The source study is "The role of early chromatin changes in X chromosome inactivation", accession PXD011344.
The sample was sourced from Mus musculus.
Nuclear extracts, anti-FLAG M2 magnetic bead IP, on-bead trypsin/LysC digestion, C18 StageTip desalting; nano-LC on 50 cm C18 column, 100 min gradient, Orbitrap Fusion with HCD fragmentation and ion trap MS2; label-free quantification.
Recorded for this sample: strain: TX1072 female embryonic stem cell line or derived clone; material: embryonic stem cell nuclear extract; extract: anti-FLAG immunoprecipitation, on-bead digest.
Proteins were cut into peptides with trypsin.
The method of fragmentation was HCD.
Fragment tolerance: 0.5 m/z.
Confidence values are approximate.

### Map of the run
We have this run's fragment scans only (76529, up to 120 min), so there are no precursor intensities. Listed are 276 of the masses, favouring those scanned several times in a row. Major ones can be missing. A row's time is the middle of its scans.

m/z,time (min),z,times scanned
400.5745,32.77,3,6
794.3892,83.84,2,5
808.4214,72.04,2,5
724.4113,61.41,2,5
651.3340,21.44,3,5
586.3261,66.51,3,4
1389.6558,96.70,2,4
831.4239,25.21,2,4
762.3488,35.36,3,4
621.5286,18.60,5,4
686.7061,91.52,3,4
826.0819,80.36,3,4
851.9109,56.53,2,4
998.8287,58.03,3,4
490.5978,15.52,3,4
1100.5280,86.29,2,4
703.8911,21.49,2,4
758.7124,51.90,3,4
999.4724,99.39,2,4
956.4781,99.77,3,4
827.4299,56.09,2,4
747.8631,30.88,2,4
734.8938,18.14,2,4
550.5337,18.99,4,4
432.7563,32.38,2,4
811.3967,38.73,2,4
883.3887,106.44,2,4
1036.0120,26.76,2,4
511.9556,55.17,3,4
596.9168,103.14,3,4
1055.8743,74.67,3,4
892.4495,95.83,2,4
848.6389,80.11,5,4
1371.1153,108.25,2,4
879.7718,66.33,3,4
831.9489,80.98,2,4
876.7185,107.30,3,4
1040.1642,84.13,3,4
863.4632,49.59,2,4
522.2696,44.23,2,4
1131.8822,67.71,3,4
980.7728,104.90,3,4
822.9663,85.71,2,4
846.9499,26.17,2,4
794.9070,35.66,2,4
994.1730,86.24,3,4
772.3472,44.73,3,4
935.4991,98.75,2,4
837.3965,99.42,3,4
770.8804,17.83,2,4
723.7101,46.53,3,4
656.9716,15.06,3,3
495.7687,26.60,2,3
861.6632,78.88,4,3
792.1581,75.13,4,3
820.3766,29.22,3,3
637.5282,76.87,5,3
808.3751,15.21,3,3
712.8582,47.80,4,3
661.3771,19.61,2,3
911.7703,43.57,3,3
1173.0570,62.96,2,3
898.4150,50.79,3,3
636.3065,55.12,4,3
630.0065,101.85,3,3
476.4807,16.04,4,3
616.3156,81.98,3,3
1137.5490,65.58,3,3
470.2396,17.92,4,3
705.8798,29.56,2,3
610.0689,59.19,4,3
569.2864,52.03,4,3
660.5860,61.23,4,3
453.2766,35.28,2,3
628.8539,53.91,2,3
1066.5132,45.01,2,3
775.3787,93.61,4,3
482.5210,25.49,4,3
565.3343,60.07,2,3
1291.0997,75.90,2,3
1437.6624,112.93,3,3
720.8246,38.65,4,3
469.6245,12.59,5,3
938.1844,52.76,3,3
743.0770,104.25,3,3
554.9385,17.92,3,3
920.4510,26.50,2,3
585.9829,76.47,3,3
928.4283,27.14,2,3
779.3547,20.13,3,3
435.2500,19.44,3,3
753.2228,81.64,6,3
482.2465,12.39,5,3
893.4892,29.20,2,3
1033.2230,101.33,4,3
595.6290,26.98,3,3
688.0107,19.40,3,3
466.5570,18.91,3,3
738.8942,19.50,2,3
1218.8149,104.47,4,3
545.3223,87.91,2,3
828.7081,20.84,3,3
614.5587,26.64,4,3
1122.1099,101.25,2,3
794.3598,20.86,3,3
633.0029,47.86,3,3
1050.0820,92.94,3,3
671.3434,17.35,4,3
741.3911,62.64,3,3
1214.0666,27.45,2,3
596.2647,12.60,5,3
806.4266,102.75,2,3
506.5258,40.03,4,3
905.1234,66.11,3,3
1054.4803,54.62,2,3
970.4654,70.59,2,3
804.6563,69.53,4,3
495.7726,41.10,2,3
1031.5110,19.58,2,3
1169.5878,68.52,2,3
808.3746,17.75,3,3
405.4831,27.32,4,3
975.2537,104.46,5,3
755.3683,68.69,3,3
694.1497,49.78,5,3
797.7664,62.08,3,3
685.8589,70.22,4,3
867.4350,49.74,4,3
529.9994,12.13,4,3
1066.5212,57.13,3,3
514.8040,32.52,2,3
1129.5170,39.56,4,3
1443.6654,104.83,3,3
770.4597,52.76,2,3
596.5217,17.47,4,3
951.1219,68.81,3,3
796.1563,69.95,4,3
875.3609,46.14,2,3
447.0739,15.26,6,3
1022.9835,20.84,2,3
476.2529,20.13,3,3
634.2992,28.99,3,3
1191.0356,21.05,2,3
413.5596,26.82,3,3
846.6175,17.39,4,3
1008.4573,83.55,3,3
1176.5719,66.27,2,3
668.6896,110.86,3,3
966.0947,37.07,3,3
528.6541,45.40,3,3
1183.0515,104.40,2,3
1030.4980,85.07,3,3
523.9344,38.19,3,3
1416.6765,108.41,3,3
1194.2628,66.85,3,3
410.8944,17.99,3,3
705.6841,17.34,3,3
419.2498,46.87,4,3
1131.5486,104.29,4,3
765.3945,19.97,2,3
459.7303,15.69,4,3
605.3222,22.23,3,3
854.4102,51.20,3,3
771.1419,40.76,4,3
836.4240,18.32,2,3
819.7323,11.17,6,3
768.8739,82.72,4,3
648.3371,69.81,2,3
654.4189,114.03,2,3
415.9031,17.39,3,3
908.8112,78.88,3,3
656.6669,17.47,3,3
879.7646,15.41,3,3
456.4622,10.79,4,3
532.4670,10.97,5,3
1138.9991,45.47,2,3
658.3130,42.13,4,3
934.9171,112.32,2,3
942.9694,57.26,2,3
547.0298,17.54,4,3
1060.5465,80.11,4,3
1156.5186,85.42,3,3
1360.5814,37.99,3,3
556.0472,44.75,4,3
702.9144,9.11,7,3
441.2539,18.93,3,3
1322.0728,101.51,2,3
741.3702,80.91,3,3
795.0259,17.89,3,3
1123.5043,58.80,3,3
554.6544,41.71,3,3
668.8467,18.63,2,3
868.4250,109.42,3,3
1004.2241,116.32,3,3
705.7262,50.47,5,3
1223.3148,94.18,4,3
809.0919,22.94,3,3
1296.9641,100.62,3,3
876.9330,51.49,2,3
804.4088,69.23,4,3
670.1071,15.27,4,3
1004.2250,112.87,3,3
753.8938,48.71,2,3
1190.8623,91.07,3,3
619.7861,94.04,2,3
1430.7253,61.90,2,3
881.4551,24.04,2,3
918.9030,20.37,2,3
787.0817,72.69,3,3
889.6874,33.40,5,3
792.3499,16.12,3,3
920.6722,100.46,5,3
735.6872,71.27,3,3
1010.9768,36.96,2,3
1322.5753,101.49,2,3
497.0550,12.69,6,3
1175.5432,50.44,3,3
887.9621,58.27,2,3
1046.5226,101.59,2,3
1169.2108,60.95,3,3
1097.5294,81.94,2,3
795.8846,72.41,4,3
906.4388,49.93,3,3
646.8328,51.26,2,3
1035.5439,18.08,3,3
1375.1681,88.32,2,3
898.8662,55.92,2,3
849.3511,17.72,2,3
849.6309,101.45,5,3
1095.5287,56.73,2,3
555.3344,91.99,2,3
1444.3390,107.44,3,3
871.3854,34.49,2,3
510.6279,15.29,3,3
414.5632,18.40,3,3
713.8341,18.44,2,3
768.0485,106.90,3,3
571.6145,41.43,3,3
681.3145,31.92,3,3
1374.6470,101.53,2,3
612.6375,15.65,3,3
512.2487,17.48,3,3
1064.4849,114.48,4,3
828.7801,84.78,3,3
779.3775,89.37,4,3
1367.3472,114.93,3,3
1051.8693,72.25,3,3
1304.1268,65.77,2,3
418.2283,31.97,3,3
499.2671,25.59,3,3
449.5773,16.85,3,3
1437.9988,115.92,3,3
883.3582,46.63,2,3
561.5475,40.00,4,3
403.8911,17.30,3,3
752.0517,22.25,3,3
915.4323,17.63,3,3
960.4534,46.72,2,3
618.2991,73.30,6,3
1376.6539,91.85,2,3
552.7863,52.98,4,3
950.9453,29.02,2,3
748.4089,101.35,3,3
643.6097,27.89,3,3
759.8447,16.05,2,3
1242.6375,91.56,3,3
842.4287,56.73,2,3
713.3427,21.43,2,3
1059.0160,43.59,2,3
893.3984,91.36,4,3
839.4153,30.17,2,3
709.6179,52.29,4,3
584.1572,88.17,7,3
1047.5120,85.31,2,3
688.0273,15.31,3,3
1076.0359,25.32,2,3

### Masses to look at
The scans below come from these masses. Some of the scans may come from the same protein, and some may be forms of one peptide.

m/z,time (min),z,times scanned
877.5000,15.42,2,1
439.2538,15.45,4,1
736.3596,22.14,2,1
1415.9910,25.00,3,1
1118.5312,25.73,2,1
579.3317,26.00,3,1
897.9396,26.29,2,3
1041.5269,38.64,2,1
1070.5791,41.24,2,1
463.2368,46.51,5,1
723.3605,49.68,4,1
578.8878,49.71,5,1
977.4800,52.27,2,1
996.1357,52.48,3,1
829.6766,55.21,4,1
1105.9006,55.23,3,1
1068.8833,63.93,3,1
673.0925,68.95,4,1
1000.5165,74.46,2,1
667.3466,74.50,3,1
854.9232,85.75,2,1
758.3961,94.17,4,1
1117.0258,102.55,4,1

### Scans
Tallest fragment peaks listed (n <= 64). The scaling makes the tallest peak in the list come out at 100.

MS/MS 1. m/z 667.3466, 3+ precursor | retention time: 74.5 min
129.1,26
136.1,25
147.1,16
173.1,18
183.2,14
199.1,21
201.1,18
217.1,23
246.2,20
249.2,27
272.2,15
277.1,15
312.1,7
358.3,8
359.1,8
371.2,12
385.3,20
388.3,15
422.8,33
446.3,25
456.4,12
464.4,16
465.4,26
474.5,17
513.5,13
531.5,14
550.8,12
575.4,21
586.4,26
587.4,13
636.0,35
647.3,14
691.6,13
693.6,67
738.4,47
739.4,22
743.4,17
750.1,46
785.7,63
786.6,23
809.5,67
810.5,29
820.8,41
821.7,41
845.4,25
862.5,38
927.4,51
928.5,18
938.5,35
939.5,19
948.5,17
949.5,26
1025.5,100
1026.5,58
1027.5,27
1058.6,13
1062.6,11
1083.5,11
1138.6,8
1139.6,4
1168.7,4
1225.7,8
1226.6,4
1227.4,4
First choice: FEKELQSISEAYESLVK [0.99]
Protein: Angiomotin-like protein 1 (Amotl1, Q9D4H4)
Marked peaks:
ion	m/z
y(1)-H2O	129.1
Y immonium	136.1
y(1)	147.1
y(2)	246.2
a(2)	249.2
b(2)	277.1
b(6) 2+	388.3
y(4)	446.3
y(9) 2+	513.5
y(5)	575.4
b(5)	647.3
y(6)	738.4
y(6) M+1	739.4
y(7)	809.5
y(7) M+1	810.5
b(14) 2+	821.7
b(7)-NH3	845.4
b(7) or y(15) 2+	862.5
b(16) 2+ or y(16) 2+	927.4
y(8)	938.5
y(8) M+1	939.5
y(9)	1025.5
y(9) M+1	1026.5
b(9)	1062.6
y(10)	1138.6
y(10) M+1	1139.6
y(11)	1225.7
y(11) M+1	1226.6

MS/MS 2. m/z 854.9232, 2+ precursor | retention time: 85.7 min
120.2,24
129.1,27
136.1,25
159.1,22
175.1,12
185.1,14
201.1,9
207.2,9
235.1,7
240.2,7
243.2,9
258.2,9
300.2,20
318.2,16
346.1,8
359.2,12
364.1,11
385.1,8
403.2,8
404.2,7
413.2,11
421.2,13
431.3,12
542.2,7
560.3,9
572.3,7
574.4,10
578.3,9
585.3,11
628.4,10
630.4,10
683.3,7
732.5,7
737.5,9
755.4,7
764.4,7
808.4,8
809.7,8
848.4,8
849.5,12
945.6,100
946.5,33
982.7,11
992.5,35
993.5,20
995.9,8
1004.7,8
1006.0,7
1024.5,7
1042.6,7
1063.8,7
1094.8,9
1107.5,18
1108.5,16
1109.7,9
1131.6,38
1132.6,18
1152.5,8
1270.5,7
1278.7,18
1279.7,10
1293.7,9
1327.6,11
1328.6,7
First choice: STELFWPSMASLPSR [0.99]
Protein: Angiomotin-like protein 1 (Amotl1, Q9D4H4)
Marked peaks:
ion	m/z
F immonium	120.2
W immonium	159.1
y(1)	175.1
b(3)-H2O	300.2
b(3)	318.2
y(3)	359.2
a(4)	403.2
b(4)-H2O	413.2
b(4)	431.3
y(5)-NH3	542.2
b(5)-H2O	560.3
b(5)	578.3
y(6)	630.4
b(6)	764.4
y(8)	848.4
y(9)	945.6
y(9) M+1	946.5
y(10)	1131.6
y(10) M+1	1132.6
y(11)	1278.7
y(11) M+1	1279.7

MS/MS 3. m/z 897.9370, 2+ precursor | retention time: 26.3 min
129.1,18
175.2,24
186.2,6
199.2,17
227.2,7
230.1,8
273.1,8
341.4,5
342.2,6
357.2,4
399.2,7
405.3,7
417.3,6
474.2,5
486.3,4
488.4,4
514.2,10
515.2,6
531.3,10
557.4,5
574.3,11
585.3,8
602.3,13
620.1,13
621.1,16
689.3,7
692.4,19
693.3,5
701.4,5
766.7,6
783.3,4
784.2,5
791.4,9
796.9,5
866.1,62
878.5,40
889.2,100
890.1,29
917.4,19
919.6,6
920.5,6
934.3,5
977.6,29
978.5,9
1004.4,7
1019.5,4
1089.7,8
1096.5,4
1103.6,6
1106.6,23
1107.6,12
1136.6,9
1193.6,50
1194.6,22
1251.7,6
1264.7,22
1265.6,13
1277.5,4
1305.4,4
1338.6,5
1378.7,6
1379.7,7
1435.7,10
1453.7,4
First choice: KGSSGNASEVSVACLTER [0.99]
Protein: Cytospin-A (Specc1l, Q2KN98)
Marked peaks:
ion	m/z
y(1)	175.2
b(2)	186.2
b(3)	273.1
b(4)-H2O	342.2
b(5)-H2O	399.2
y(3)	405.3
b(5)	417.3
b(6)-NH3	514.2
b(6)	531.3
a(7)	574.3
b(7)-NH3	585.3
b(7)	602.3
b(8)	689.3
y(6)	692.4
y(6) M+1	693.3
y(7)	791.4
y(8)	878.5
p-H2O 2+	889.2
b(10)	917.4
y(9)	977.6
y(9) M+1	978.5
b(11)	1004.4
b(12)	1103.6
y(10)	1106.6
y(10) M+1	1107.6
y(11)	1193.6
y(11) M+1	1194.6
y(12)	1264.7
y(12) M+1	1265.6
b(14)	1277.5
y(13)	1378.7
y(14)	1435.7

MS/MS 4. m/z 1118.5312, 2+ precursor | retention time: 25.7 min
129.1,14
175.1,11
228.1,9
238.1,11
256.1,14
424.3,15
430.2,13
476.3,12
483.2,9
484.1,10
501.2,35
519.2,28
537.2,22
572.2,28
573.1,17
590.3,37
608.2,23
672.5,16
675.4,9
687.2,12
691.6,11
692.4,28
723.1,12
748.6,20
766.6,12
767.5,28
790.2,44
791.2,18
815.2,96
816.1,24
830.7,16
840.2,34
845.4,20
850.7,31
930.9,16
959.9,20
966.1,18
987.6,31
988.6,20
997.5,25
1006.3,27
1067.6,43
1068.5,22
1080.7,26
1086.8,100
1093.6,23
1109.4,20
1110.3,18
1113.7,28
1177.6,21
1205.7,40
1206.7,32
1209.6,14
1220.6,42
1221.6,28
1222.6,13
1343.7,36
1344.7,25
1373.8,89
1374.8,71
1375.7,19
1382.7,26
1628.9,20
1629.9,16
First choice: STCSSAAPSAPAPAMTISENKSK [0.90]
Protein: Cytospin-A (Specc1l, Q2KN98)
Marked peaks:
ion	m/z
y(1)-H2O	129.1
y(4)	476.3
b(6)-H2O	519.2
b(6)	537.2
b(7)-H2O	590.3
b(7)	608.2
y(6)-NH3	675.4
b(8)-H2O or y(13) 2+	687.2
y(6)	692.4
y(14) 2+	723.1
y(15) 2+	766.6
y(16) 2+	815.2
b(10)-H2O	845.4
y(17) 2+	850.7
p-H2O 2+	1109.4
y(11)	1205.7
y(11) M+1	1206.7
y(13)	1373.8
y(13) M+1	1374.8
y(16)	1628.9
y(16) M+1	1629.9

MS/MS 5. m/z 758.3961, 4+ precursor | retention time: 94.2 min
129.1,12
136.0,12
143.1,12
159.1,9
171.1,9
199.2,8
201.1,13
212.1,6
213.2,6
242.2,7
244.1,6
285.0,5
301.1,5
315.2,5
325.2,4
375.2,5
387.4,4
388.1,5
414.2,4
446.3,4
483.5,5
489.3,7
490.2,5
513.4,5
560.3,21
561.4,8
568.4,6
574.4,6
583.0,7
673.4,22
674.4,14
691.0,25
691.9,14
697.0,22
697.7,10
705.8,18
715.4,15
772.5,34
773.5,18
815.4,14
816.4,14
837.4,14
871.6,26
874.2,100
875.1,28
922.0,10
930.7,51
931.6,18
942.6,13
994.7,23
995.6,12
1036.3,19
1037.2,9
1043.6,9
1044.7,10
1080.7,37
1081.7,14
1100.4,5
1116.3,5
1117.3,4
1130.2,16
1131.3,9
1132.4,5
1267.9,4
First choice: LREESAEWRQFQADLQTAVVIANDIK [0.99]
Protein: Cytospin-A (Specc1l, Q2KN98)
Marked peaks:
ion	m/z
y(1)-H2O	129.1
W immonium	159.1
y(3)	375.2
y(4)	489.3
y(5)	560.3
y(5) M+1	561.4
y(6)	673.4
b(17) 3+	697.0
y(7)	772.5
y(7) M+1	773.5
b(7)	815.4
b(13) 2+	816.4
y(8)	871.6
b(14) 2+	874.2
b(15) 2+	930.7
y(9)	942.6
b(16) 2+	994.7
y(10)	1043.6
b(18) 2+	1080.7
b(19) 2+	1130.2

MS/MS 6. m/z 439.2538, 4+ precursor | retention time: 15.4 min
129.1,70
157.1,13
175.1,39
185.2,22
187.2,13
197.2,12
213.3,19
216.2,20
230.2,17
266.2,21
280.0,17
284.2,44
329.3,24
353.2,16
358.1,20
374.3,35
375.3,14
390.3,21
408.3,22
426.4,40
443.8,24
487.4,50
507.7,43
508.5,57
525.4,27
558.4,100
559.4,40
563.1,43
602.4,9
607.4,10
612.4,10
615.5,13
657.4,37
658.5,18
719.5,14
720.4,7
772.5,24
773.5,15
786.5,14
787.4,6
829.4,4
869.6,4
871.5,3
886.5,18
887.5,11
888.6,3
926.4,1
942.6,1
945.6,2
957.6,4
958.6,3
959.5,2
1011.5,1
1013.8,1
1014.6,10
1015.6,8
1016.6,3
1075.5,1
First choice: KLPSVSQGANDVALAKR [0.99]
Protein: Cytospin-A (Specc1l, Q2KN98)
Marked peaks:
ion	m/z
y(1)-H2O	157.1
y(1)	175.1
y(5) 2+	280.0
y(6) 2+	329.3
y(3)	374.3
b(8)-H2O 2+	390.3
b(4)-H2O	408.3
b(4)	426.4
y(8) 2+ or y(13) 3+	443.8
y(4)	487.4
y(10) 2+	507.7
b(5)	525.4
y(5)	558.4
y(5) M+1	559.4
b(6)	612.4
y(12) 2+	615.5
y(6)	657.4
y(6) M+1	658.5
y(7)	772.5
y(7) M+1	773.5
y(8)-NH3	869.6
y(8)	886.5
y(8) M+1	887.5
y(9)	957.6
y(9) M+1	958.6
y(10)	1014.6
y(10) M+1	1015.6

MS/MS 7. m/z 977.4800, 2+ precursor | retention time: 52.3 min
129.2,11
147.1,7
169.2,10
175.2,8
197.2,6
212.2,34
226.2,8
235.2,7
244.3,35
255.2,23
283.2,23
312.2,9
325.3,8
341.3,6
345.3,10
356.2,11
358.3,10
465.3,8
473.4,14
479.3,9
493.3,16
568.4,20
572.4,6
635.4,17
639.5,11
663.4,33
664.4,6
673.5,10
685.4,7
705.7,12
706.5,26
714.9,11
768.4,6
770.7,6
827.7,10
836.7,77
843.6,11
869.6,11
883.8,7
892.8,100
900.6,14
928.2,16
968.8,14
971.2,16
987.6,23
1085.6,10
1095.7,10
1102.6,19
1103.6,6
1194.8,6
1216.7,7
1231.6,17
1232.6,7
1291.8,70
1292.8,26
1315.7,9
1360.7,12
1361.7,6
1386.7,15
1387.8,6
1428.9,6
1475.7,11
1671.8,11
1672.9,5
First choice: GGPAPVDEEDSGGLTVQGLR [0.99]
Protein: E3 ubiquitin-protein ligase ZNF598 (Znf598, Q80YR4)
Marked peaks:
ion	m/z
y(1)	175.2
b(3)	212.2
a(4)	255.2
b(4)	283.2
y(3)	345.3
y(4)	473.4
b(6)	479.3
y(5)	572.4
y(6)	673.5
y(7)-H2O	768.4
y(16)-H2O 2+	827.7
y(16) 2+	836.7
y(8)	843.6
y(9)	900.6
p-H2O 2+	968.8
y(10)	987.6
y(11)-NH3	1085.6
y(11)	1102.6
y(11) M+1	1103.6
y(12)	1231.6
y(12) M+1	1232.6
y(13)	1360.7
y(13) M+1	1361.7
y(14)	1475.7
y(16)	1671.8
y(16) M+1	1672.9

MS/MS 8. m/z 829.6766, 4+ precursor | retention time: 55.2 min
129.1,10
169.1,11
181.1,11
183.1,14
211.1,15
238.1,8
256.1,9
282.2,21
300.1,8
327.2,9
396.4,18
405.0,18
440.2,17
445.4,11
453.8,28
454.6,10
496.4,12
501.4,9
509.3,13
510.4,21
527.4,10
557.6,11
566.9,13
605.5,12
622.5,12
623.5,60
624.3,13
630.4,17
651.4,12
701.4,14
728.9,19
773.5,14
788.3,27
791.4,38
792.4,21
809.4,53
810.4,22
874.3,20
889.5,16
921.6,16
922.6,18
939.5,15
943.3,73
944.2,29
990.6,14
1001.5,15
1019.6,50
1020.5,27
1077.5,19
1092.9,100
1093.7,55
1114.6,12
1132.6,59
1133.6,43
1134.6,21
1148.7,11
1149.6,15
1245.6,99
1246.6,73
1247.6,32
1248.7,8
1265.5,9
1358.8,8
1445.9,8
First choice: EHQGQASAPLLPTTPASALSLPASTTSASSTHAK [0.90]
Protein: Angiomotin-like protein 1 (Amotl1, Q9D4H4)
Marked peaks:
ion	m/z
y(1)-H2O	129.1
y(9) 2+	445.4
b(9) 2+	453.8
b(10) 2+	510.4
b(11) 2+	566.9
y(13) 2+	623.5
y(6)	630.4
b(6)	651.4
y(7)	701.4
y(23) 3+	728.9
y(8)	788.3
b(8)-H2O	791.4
b(8)-H2O M+1	792.4
b(8)	809.4
b(8) M+1	810.4
y(9)	889.5
y(20) 2+	943.3
y(10)	990.6
b(10)-H2O	1001.5
b(10)	1019.6
b(10) M+1	1020.5
y(11)	1077.5
y(23) 2+	1092.9
b(11)-H2O	1114.6
b(11)	1132.6
b(11) M+1	1133.6
y(12)	1148.7
y(13)	1245.6
y(13) M+1	1246.6
y(14)	1358.8
y(15)	1445.9

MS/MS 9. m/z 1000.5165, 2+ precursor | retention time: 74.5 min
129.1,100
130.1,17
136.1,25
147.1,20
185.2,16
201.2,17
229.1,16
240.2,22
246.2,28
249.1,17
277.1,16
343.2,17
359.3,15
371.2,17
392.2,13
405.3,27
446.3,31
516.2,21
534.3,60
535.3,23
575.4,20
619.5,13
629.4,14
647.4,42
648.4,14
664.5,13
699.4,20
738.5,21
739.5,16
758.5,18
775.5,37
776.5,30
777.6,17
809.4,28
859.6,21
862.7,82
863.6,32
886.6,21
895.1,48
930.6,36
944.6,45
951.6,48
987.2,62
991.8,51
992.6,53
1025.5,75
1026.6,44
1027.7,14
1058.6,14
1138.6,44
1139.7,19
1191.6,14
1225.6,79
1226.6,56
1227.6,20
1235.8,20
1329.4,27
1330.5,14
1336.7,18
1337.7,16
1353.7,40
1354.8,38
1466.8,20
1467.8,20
Same neutral mass as scan 1, in a different charge state and at about the same time. The peaks in common include scan 1's y(2), y(4), y(5), y(6), y(7), y(9), y(10) and y(11).
First choice: FEKELQSISEAYESLVK [0.99]
Protein: Angiomotin-like protein 1 (Amotl1, Q9D4H4)
Marked peaks:
ion	m/z
y(1)-H2O	129.1
Y immonium	136.1
y(1)	147.1
y(2)-NH3	229.1
y(2)	246.2
a(2)	249.1
b(2)	277.1
y(3)	359.3
b(3)	405.3
y(4)	446.3
b(4)-H2O	516.2
b(4)	534.3
b(4) M+1	535.3
y(5)	575.4
a(5)	619.5
b(5)-H2O	629.4
b(5)	647.4
b(5) M+1	648.4
y(6)	738.5
b(6)-NH3	758.5
b(6)	775.5
y(7)	809.4
y(15) 2+	862.7
p-H2O 2+	991.8
y(9)	1025.5
y(9) M+1	1026.6
y(10)	1138.6
y(10) M+1	1139.7
b(10)	1191.6
y(11)	1225.6
y(11) M+1	1226.6
y(12)-NH3	1336.7
y(12)-NH3 M+1	1337.7
y(12)	1353.7
y(12) M+1	1354.8
y(13)	1466.8
y(13) M+1	1467.8

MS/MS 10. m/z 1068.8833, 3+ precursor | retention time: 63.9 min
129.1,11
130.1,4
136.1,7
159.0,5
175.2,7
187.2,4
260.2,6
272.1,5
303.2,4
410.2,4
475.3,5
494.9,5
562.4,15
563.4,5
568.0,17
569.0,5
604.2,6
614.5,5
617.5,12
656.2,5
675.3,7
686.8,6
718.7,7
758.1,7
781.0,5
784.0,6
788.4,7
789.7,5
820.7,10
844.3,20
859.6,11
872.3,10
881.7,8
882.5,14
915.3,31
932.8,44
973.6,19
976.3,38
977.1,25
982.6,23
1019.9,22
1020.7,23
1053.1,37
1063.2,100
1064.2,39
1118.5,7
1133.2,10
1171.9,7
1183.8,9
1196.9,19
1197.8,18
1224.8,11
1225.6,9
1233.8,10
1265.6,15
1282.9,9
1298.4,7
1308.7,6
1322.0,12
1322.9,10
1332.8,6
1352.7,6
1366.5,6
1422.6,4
First choice: YMDLAEN[Deamidated]ARFEREQLLGVQQHLSNTLK [0.35] / YMDLAENARFEREQLLGVQQHLSNTLK at M+1 [0.25] / YMDLAENARFEREQ[Deamidated]LLGVQQHLSNTLK [0.10]
The extra dalton could be deamidation or an isotope peak.
Protein: Cytospin-A (Specc1l, Q2KN98), if the peptide is right
Marked peaks (best match):
ion	m/z
y(1)-H2O	129.1
y(2)	260.2
b(3)	410.2
y(4)	475.3
y(5)	562.4
y(5) M+1	563.4
y(6)	675.3
y(14)-H2O 2+	781.0
b(21) 3+	844.3
y(16) 2+ or y(24) 3+	932.8
b(17) 2+	1019.9
p-H2O 3+	1063.2
b(19) 2+	1133.2
b(20) 2+	1196.9
y(11)	1224.8
y(11) M+1	1225.6
b(21) 2+	1265.6
b(22) 2+	1322.0
y(23)-H2O 2+	1332.8
b(24) 2+	1422.6

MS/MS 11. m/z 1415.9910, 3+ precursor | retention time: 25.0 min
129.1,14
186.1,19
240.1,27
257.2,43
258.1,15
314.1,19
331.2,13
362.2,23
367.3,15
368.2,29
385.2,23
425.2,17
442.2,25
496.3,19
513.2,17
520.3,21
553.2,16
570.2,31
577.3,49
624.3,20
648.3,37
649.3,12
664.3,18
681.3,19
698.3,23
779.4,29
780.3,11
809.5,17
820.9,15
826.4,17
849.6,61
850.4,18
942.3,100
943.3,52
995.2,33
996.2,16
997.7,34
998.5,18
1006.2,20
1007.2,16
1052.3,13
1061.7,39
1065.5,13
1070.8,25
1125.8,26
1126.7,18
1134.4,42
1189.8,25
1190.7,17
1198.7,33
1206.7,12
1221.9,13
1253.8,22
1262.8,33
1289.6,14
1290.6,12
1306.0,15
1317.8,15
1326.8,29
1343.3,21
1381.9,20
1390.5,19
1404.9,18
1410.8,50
First choice: GQQQQQQQQQQQQQQQQQQGQGPLSHTYYMAGGTSQK at M+1 [0.40] / GQQQQQQQQQQQQQQQQQQGQ[Deamidated]GPLSHTYYMAGGTSQK [0.15] / GQQQQQQQQQQQQQQQQQ[Deamidated]QGQGPLSHTYYMAGGTSQK [0.10] / GQQQQQQQQQQQQQQQQQQ[Deamidated]GQGPLSHTYYMAGGTSQK [0.10]
Protein: Angiomotin-like protein 1 (Amotl1, Q9D4H4), if the peptide is right
Marked peaks (best match):
ion	m/z
y(1)-H2O	129.1
b(2)	186.1
y(2)-H2O	257.2
b(3)	314.1
y(3)	362.2
b(4)-NH3	425.2
b(4)	442.2
y(5)	520.3
b(5)-NH3 or y(10) 2+	553.2
b(5)	570.2
y(6)	577.3
y(7)	648.3
y(7) M+1	649.3
b(6)-NH3	681.3
b(6)	698.3
y(8)	779.4
y(8) M+1	780.3
y(15) 2+	820.9
b(7)	826.4
y(16) 2+	849.6
y(9) or y(18) 2+	942.3
y(19) 2+	1006.2
b(9)-NH3	1065.5
y(21) 2+	1134.4
y(11)	1206.7

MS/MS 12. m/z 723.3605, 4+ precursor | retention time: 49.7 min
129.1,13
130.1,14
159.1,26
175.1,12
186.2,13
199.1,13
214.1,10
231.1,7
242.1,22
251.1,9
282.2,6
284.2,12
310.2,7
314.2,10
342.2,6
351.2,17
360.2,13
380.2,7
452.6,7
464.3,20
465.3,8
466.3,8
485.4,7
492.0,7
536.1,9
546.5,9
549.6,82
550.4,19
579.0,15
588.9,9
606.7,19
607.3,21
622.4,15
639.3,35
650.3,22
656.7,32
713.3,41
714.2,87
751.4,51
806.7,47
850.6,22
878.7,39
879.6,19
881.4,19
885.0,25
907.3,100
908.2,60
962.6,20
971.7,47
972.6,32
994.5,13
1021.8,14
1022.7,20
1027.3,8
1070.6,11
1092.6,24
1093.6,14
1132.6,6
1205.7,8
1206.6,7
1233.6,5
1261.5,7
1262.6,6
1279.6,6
First choice: NVHLWTPTEGGSWNVDQRPFVGHTR [0.99]
Protein: Glutamate-rich WD repeat-containing protein 1 (Grwd1, Q810D6)
Marked peaks:
ion	m/z
W immonium	159.1
y(1)	175.1
a(2)	186.2
b(2)	214.1
b(3)	351.2
b(4)	464.3
b(4) M+1	465.3
y(8) 2+	485.4
y(9) 2+	549.6
y(10) 2+	606.7
a(5)	622.4
b(5)	650.3
y(11) 2+	656.7
y(12) 2+	713.3
y(19) 3+	714.2
b(6)	751.4
y(13) 2+	806.7
y(15) 2+	878.7
y(16) 2+	907.3
y(17)-H2O 2+	962.6
y(17) 2+	971.7
y(18) 2+	1021.8
y(19) 2+	1070.6
b(12)	1279.6

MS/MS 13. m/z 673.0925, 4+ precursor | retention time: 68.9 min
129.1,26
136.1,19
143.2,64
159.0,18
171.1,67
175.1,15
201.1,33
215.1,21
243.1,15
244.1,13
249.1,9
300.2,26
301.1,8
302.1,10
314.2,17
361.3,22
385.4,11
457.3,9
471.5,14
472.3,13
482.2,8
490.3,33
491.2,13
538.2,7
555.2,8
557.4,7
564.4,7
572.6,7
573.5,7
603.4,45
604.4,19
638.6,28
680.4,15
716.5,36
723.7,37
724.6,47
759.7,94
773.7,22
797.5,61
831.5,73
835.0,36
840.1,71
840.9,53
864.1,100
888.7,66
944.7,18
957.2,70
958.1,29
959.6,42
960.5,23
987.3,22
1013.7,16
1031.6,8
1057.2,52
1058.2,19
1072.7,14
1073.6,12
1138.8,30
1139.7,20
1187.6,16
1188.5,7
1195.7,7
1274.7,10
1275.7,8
First choice: VAELYSIHNSGDKSDIQDLLESVR at M+1 [0.90]
Protein: Cytospin-A (Specc1l, Q2KN98)
Marked peaks:
ion	m/z
Y immonium	136.1
a(2)	143.2
b(2)	171.1
y(1)	175.1
b(3)	300.2
y(5) 2+	302.1
y(3)	361.3
b(8) 2+	457.3
y(4)	490.3
y(4) M+1	491.2
y(5)	603.4
y(5) M+1	604.4
y(17) 3+	638.6
y(6)	716.5
y(13) 2+ or y(20) 3+	759.7
y(21) 3+	797.5
y(7)	831.5
y(22) 3+	840.1
y(23) 3+	864.1
y(16) 2+	888.7
y(17) 2+	957.2
y(8)	959.6
y(8) M+1	960.5
b(18) 2+	987.3
y(18) 2+	1013.7
y(19) 2+	1057.2
y(9)	1072.7
y(20) 2+	1138.8
y(10)	1187.6
y(10) M+1	1188.5
y(11)	1274.7
y(11) M+1	1275.7

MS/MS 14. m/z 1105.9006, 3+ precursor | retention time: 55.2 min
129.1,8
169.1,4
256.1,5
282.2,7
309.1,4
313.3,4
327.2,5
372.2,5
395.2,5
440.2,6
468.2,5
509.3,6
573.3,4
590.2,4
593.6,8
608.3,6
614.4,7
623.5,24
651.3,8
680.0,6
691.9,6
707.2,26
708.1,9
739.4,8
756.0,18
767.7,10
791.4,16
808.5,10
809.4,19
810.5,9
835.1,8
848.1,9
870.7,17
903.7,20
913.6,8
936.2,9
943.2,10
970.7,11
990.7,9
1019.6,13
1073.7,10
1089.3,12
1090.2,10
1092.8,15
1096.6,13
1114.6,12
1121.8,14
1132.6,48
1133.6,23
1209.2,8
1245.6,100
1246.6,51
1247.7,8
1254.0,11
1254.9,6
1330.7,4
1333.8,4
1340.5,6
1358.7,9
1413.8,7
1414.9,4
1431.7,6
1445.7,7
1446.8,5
Same neutral mass as scan 8, at another charge and at about the same time. Recurring here: that scan's b(10), b(11), y(10), y(13), y(14), y(15), y(20) 2+ and y(23) 2+.
First choice: EHQGQASAPLLPTTPASALSLPASTTSASSTHAK [0.90]
Protein: Angiomotin-like protein 1 (Amotl1, Q9D4H4)
Marked peaks:
ion	m/z
y(1)-H2O	129.1
b(3)	395.2
y(18) 3+	573.3
b(6)	651.3
y(14) 2+	680.0
b(8)-H2O	791.4
b(8)	809.4
b(8) M+1	810.5
b(17)-H2O 2+	835.1
b(18)-H2O 2+	870.7
b(19) 2+	936.2
y(20) 2+	943.2
b(20)-H2O 2+	970.7
y(10)	990.7
b(10)	1019.6
y(23) 2+	1092.8
b(11)-H2O	1114.6
b(11)	1132.6
b(11) M+1	1133.6
y(13)	1245.6
y(13) M+1	1246.6
y(26) 2+	1254.0
b(13)	1330.7
y(14)	1358.7
b(14)-H2O	1413.8
b(14)-H2O M+1	1414.9
b(14)	1431.7
y(15)	1445.7
y(15) M+1	1446.8

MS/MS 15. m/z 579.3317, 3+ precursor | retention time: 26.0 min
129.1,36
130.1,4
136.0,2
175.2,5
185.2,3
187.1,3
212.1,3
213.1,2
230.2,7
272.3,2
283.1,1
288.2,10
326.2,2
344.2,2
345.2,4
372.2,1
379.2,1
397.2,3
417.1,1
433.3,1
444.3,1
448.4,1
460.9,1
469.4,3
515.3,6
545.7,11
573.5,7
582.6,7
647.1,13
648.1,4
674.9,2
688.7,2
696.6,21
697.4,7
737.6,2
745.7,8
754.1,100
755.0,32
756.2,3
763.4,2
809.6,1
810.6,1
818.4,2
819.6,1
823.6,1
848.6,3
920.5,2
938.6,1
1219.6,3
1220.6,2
First choice: TKDVEILHLRNELR [0.99]
Protein: Cytospin-A (Specc1l, Q2KN98)
Marked peaks:
ion	m/z
y(1)	175.2
b(2)-H2O	212.1
b(2)	230.2
y(2)	288.2
b(3)	345.2
b(4)	444.3
y(7) 2+	469.4
y(13) 3+	545.7
y(9) 2+	582.6
y(10) 2+	647.1
y(11) 2+	696.6
y(12)-NH3 2+	745.7
y(12) 2+	754.1

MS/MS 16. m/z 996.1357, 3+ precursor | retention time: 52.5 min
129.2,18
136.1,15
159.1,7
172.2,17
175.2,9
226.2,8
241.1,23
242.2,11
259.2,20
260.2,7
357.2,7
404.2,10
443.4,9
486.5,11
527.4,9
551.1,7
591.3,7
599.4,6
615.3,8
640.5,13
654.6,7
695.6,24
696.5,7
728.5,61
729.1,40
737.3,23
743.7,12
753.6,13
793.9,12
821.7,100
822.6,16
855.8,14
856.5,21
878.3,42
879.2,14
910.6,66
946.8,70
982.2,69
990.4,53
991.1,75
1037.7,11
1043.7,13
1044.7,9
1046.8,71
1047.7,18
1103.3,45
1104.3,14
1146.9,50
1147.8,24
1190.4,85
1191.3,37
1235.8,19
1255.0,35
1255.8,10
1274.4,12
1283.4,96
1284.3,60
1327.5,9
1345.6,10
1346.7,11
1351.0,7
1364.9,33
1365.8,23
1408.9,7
First choice: NGSYGESSLEAHIWPEEEEVVQANRR [0.99]
Protein: Angiomotin-like protein 1 (Amotl1, Q9D4H4)
Marked peaks:
ion	m/z
Y immonium	136.1
W immonium	159.1
b(2)	172.2
y(1)	175.2
b(3)-H2O	241.1
b(3)	259.2
b(4)-H2O	404.2
y(8) 2+	486.5
y(9) 2+	551.1
b(6)-NH3	591.3
y(10) 2+	615.3
y(12) 2+	728.5
y(6)	743.7
y(20) 3+	793.9
y(13) 2+	821.7
y(22) 3+	855.8
y(14) 2+	878.3
y(23) 3+	910.6
y(15) 2+	946.8
y(16) 2+	982.2
p-H2O 3+	990.4
y(17)-H2O 2+	1037.7
y(17) 2+	1046.8
y(18) 2+	1103.3
y(19) 2+	1146.9
y(20) 2+	1190.4
y(21) 2+	1255.0
y(22) 2+	1283.4
b(13)-H2O	1327.5
b(13)	1345.6
y(23) 2+	1364.9

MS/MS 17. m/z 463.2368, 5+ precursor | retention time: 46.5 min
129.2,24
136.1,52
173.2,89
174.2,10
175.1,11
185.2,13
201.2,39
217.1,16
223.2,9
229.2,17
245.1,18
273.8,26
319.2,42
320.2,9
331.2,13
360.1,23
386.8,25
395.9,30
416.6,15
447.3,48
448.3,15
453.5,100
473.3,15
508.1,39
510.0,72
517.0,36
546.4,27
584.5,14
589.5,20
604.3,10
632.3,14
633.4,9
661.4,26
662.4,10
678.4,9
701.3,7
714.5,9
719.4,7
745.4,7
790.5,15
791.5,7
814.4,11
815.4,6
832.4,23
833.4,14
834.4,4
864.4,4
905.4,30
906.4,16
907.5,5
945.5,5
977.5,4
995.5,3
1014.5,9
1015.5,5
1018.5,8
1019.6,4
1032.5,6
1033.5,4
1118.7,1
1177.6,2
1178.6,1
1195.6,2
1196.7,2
First choice: SLLDEHHISYVIDEDVKSGR [0.99]
Protein: Cytospin-A (Specc1l, Q2KN98)
Marked peaks:
ion	m/z
Y immonium	136.1
a(2)	173.2
y(1)	175.1
b(2)	201.2
y(5) 2+	273.8
y(3)	319.2
y(6) 2+	331.2
y(7) 2+	395.9
y(4)	447.3
y(4) M+1	448.3
y(8) 2+	453.5
b(8) 2+	473.3
y(9) 2+	510.0
b(9) 2+	517.0
y(5)	546.4
b(10)-H2O 2+	589.5
y(6)	661.4
y(6) M+1	662.4
y(7)	790.5
y(7) M+1	791.5
b(7)-H2O	814.4
b(7)-H2O M+1	815.4
b(7)	832.4
b(7) M+1	833.4
y(8)	905.4
y(8) M+1	906.4
b(8)	945.5
b(9)-H2O	1014.5
b(9)-H2O M+1	1015.5
y(9)	1018.5
y(9) M+1	1019.6
b(9)	1032.5
b(9) M+1	1033.5
b(10)-H2O	1177.6
b(10)-H2O M+1	1178.6
b(10)	1195.6
b(10) M+1	1196.7

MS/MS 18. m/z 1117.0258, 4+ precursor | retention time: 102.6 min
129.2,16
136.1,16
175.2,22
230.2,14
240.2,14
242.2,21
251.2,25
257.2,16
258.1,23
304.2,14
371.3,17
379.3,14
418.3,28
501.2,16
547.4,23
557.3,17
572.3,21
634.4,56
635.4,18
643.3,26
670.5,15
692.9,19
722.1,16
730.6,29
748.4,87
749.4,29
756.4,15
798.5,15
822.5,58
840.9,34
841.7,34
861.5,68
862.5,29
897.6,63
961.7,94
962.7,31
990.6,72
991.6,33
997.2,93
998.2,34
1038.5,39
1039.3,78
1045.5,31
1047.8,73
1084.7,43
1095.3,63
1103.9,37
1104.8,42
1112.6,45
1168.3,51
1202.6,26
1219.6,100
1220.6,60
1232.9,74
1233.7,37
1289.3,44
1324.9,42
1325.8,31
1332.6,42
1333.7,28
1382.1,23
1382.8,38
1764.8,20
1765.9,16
First choice: IHQMEENQHSTSEELQATLQELADLQQITQELNSENER at M+1 [0.40] / IHQMEENQHSTSEELQATLQELADLQ[Deamidated]QITQELNSENER [0.10] / IHQMEENQHSTSEELQATLQ[Deamidated]ELADLQQITQELNSENER [0.05] / IHQMEENQHSTSEELQ[Deamidated]ATLQELADLQQITQELNSENER [0.05]
Protein: Cytospin-A (Specc1l, Q2KN98), if the peptide is right
Marked peaks (best match):
ion	m/z
y(1)	175.2
b(2)	251.2
y(2)	304.2
b(3)	379.3
y(3)	418.3
y(4)	547.4
y(5)	634.4
y(5) M+1	635.4
y(6)	748.4
y(6) M+1	749.4
b(21) 3+	822.5
b(14) 2+	840.9
y(7)	861.5
y(7) M+1	862.5
b(15) 2+	897.6
b(16) 2+	961.7
y(8)	990.6
y(8) M+1	991.6
b(17) 2+	997.2
b(18) 2+	1047.8
b(19)-H2O 2+	1095.3
b(19) 2+	1103.9
p-H2O 4+	1112.6
b(20) 2+	1168.3
y(10)-NH3	1202.6
y(10)	1219.6
y(10) M+1	1220.6
b(21) 2+	1232.9
b(22) 2+	1289.3
b(23) 2+	1324.9
y(11)	1332.6
y(11) M+1	1333.7
b(24) 2+	1382.1

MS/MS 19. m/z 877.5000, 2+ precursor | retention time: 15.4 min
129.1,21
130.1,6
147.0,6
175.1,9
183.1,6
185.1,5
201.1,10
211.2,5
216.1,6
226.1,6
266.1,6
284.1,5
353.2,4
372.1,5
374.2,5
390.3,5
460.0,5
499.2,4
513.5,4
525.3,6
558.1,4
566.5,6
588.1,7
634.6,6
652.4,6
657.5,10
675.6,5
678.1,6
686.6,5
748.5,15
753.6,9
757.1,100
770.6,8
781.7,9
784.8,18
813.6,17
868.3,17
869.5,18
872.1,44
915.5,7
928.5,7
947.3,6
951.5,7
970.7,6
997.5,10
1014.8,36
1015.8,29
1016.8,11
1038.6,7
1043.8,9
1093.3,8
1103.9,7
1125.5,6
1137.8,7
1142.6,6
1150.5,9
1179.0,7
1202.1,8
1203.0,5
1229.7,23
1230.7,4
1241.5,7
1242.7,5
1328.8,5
The same neutral mass as scan 6, in a different charge state and at about the same time. Recurring here: scan 6's b(5), y(1), y(3), y(6) and y(10).
First choice: KLPSVSQGANDVALAKR [0.99]
Protein: Cytospin-A (Specc1l, Q2KN98)
Marked peaks:
ion	m/z
y(1)	175.1
y(3)	374.2
b(5)	525.3
y(6)	657.5
y(15) 2+	757.1
y(16) 2+	813.6
y(10)-NH3	997.5
y(10)	1014.8
y(10) M+1	1015.8
y(11)	1142.6
y(12)	1229.7
y(12) M+1	1230.7
y(13)	1328.8

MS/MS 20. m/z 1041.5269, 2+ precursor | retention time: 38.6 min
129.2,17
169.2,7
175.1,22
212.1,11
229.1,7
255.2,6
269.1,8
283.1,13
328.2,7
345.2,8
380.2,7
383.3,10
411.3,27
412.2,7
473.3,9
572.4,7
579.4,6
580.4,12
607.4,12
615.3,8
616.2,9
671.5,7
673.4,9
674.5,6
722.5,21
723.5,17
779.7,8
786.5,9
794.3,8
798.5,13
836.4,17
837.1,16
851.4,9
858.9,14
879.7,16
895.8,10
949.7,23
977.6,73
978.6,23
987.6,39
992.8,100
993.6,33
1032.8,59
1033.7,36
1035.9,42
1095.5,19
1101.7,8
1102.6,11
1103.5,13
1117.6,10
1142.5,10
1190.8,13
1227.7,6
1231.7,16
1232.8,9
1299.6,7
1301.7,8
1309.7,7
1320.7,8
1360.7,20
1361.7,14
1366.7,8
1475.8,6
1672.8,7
Compared with scan 7, the neutral mass is about 128.09 Da heavier. Recurring here: scan 7's y(5), y(6), y(10), y(11), y(12), y(13), y(14) and y(16) 2+. Shifted by that mass: scan 7's b(4) to 411.3 (b(5) here), b(6) to 607.4 (b(7) here).
First choice: KGGPAPVDEEDSGGLTVQGLR [0.99]
Protein: E3 ubiquitin-protein ligase ZNF598 (Znf598, Q80YR4)
Marked peaks:
ion	m/z
b(2)-NH3	169.2
y(1)	175.1
y(3)-NH3	328.2
y(3)	345.2
a(5)	383.3
b(5)	411.3
b(5) M+1	412.2
y(4)	473.3
y(5)	572.4
a(7)	579.4
b(7)	607.4
y(6)	673.4
b(8)	722.5
y(7)	786.5
y(16) 2+	836.4
b(9)	851.4
y(20) 2+	977.6
y(10)	987.6
p-H2O 2+	1032.8
b(11)	1095.5
y(11)	1102.6
y(12)	1231.7
y(12) M+1	1232.8
y(13)	1360.7
y(13) M+1	1361.7
y(14)	1475.8

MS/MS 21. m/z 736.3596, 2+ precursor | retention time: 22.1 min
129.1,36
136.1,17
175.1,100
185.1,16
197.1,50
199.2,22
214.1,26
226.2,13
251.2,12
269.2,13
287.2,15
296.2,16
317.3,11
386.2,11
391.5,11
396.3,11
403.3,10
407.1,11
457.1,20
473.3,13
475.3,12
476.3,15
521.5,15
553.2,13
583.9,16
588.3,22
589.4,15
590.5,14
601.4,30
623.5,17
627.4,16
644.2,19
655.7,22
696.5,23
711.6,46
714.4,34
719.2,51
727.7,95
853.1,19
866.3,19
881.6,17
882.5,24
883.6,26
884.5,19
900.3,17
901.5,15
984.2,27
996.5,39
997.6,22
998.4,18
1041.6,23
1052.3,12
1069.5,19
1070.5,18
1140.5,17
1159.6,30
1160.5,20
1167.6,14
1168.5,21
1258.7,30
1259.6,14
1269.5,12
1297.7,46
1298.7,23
First choice: GRVYNYMNAVER [0.99]
Protein: Cytospin-A (Specc1l, Q2KN98)
Marked peaks:
ion	m/z
Y immonium	136.1
y(1)	175.1
b(2)-NH3	197.1
b(2)	214.1
y(2)-NH3	287.2
b(3)-NH3	296.2
y(3)-NH3	386.2
y(3)	403.3
b(4)	476.3
y(5)	588.3
p-H2O 2+	727.7
y(7)	882.5
y(8)	996.5
y(8) M+1	997.6
b(9)	1069.5
y(9)	1159.6
y(9) M+1	1160.5
b(10)	1168.5
y(10)	1258.7
y(10) M+1	1259.6
b(11)	1297.7
b(11) M+1	1298.7

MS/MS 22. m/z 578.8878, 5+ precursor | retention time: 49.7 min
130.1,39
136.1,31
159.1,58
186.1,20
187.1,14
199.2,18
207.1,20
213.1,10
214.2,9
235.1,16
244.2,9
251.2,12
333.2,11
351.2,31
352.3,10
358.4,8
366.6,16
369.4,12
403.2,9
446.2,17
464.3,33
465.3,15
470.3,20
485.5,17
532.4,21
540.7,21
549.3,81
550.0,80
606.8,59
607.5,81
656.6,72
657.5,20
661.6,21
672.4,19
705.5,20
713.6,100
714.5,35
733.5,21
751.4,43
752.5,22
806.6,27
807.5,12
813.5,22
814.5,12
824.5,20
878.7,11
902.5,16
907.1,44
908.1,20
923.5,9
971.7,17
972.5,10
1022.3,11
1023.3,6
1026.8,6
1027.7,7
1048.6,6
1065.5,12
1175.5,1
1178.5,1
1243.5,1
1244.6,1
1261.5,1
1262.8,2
The same neutral mass as scan 12, at another charge and at about the same time. Shared peaks include that scan's y(10) 2+, y(11) 2+, y(12) 2+, y(13) 2+, y(15) 2+, y(16) 2+, y(17) 2+ and y(18) 2+.
First choice: NVHLWTPTEGGSWNVDQRPFVGHTR [0.99]
Protein: Glutamate-rich WD repeat-containing protein 1 (Grwd1, Q810D6)
Marked peaks:
ion	m/z
W immonium	159.1
a(2)	186.1
y(3) 2+	207.1
b(3)-H2O	333.2
b(3)	351.2
b(3) M+1	352.3
b(4)-H2O	446.2
b(4)	464.3
y(4)	470.3
y(8) 2+	485.5
y(9) 2+	549.3
y(10) 2+	606.8
y(11) 2+	656.6
y(12) 2+	713.6
b(13) 2+ or b(6)-H2O	733.5
b(6)	751.4
b(6) M+1	752.5
y(13) 2+	806.6
y(7)	813.5
y(7) M+1	814.5
y(15) 2+	878.7
y(16) 2+	907.1
y(17) 2+	971.7
y(18) 2+	1022.3

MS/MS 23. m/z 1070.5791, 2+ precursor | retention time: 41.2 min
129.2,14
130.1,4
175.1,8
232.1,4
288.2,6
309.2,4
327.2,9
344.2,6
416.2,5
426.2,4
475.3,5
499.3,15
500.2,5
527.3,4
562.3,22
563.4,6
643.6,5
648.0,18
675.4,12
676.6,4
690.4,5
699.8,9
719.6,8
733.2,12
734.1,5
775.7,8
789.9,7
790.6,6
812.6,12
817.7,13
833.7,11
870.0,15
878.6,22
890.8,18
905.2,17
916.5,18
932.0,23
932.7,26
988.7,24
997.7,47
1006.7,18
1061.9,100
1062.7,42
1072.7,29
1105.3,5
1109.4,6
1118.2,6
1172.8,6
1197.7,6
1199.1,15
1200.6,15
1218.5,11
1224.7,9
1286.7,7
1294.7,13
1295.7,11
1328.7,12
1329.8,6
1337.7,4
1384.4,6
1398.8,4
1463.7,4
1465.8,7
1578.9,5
First choice: FEREQLLGVQQHLSNTLK [0.99]
Protein: Cytospin-A (Specc1l, Q2KN98)
Marked peaks:
ion	m/z
y(1)-H2O	129.2
y(3)-NH3	344.2
b(3)-NH3	416.2
y(4)	475.3
b(4) or y(5)	562.3
y(6)	675.4
y(6) M+1	676.6
b(5)	690.4
y(7)	812.6
b(14) 2+	833.7
b(15) 2+	890.8
b(7)	916.5
y(16) 2+	932.7
p-H2O 2+	1061.9
b(9)	1072.7
b(10)	1200.6
y(11)	1224.7
b(11)	1328.7
b(11) M+1	1329.8
y(12)	1337.7
b(12)	1465.8

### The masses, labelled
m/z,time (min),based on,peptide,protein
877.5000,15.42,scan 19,KLPSVSQGANDVALAKR,Specc1l
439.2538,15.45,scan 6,KLPSVSQGANDVALAKR,Specc1l
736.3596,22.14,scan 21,GRVYNYMNAVER,Specc1l
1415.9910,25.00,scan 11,GQQQQQQQQQQQQQQQQQQGQGPLSHTYYMAGGTSQK at M+1 (only a guess),"Amotl1, if the peptide is right"
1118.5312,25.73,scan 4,STCSSAAPSAPAPAMTISENKSK,Specc1l
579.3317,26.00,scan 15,TKDVEILHLRNELR,Specc1l
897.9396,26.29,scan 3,KGSSGNASEVSVACLTER,Specc1l
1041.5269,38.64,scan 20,KGGPAPVDEEDSGGLTVQGLR,Znf598
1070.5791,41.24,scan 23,FEREQLLGVQQHLSNTLK,Specc1l
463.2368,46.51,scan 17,SLLDEHHISYVIDEDVKSGR,Specc1l
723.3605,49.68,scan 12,NVHLWTPTEGGSWNVDQRPFVGHTR,Grwd1
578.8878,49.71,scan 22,NVHLWTPTEGGSWNVDQRPFVGHTR,Grwd1
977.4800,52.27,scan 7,GGPAPVDEEDSGGLTVQGLR,Znf598
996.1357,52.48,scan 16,NGSYGESSLEAHIWPEEEEVVQANRR,Amotl1
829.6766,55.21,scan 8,EHQGQASAPLLPTTPASALSLPASTTSASSTHAK,Amotl1
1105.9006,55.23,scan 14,EHQGQASAPLLPTTPASALSLPASTTSASSTHAK,Amotl1
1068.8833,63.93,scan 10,YMDLAEN[Deamidated]ARFEREQLLGVQQHLSNTLK (only a guess),"Specc1l, if the peptide is right"
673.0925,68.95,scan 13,VAELYSIHNSGDKSDIQDLLESVR at M+1,Specc1l
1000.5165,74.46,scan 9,FEKELQSISEAYESLVK,Amotl1
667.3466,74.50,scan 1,FEKELQSISEAYESLVK,Amotl1
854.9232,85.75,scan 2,STELFWPSMASLPSR,Amotl1
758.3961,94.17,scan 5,LREESAEWRQFQADLQTAVVIANDIK,Specc1l
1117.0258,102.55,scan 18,IHQMEENQHSTSEELQATLQELADLQQITQELNSENER at M+1 (only a guess),"Specc1l, if the peptide is right"

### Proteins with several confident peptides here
- Scans 1, 2, 8, 9, 14 and 16: 4 peptides of Angiomotin-like protein 1 (Amotl1, Q9D4H4). These scans cover residues 483-499, 733-758, 848-881 and 894-908 of its 968 residues. Scan 11 may belong here too.
- Scans 3, 4, 5, 6, 13, 15, 17, 19, 21 and 23: 9 peptides of Cytospin-A (Specc1l, Q2KN98). These scans cover residues 77-99, 137-153, 194-207, 383-400, 469-488, 505-522, 591-614, 740-765 and 806-817 of its 1118 residues. Scans 10 and 18 may belong here too.
- Scans 7 and 20: 2 peptides of E3 ubiquitin-protein ligase ZNF598 (Znf598, Q80YR4). These scans cover residues 539-559 of its 908 residues.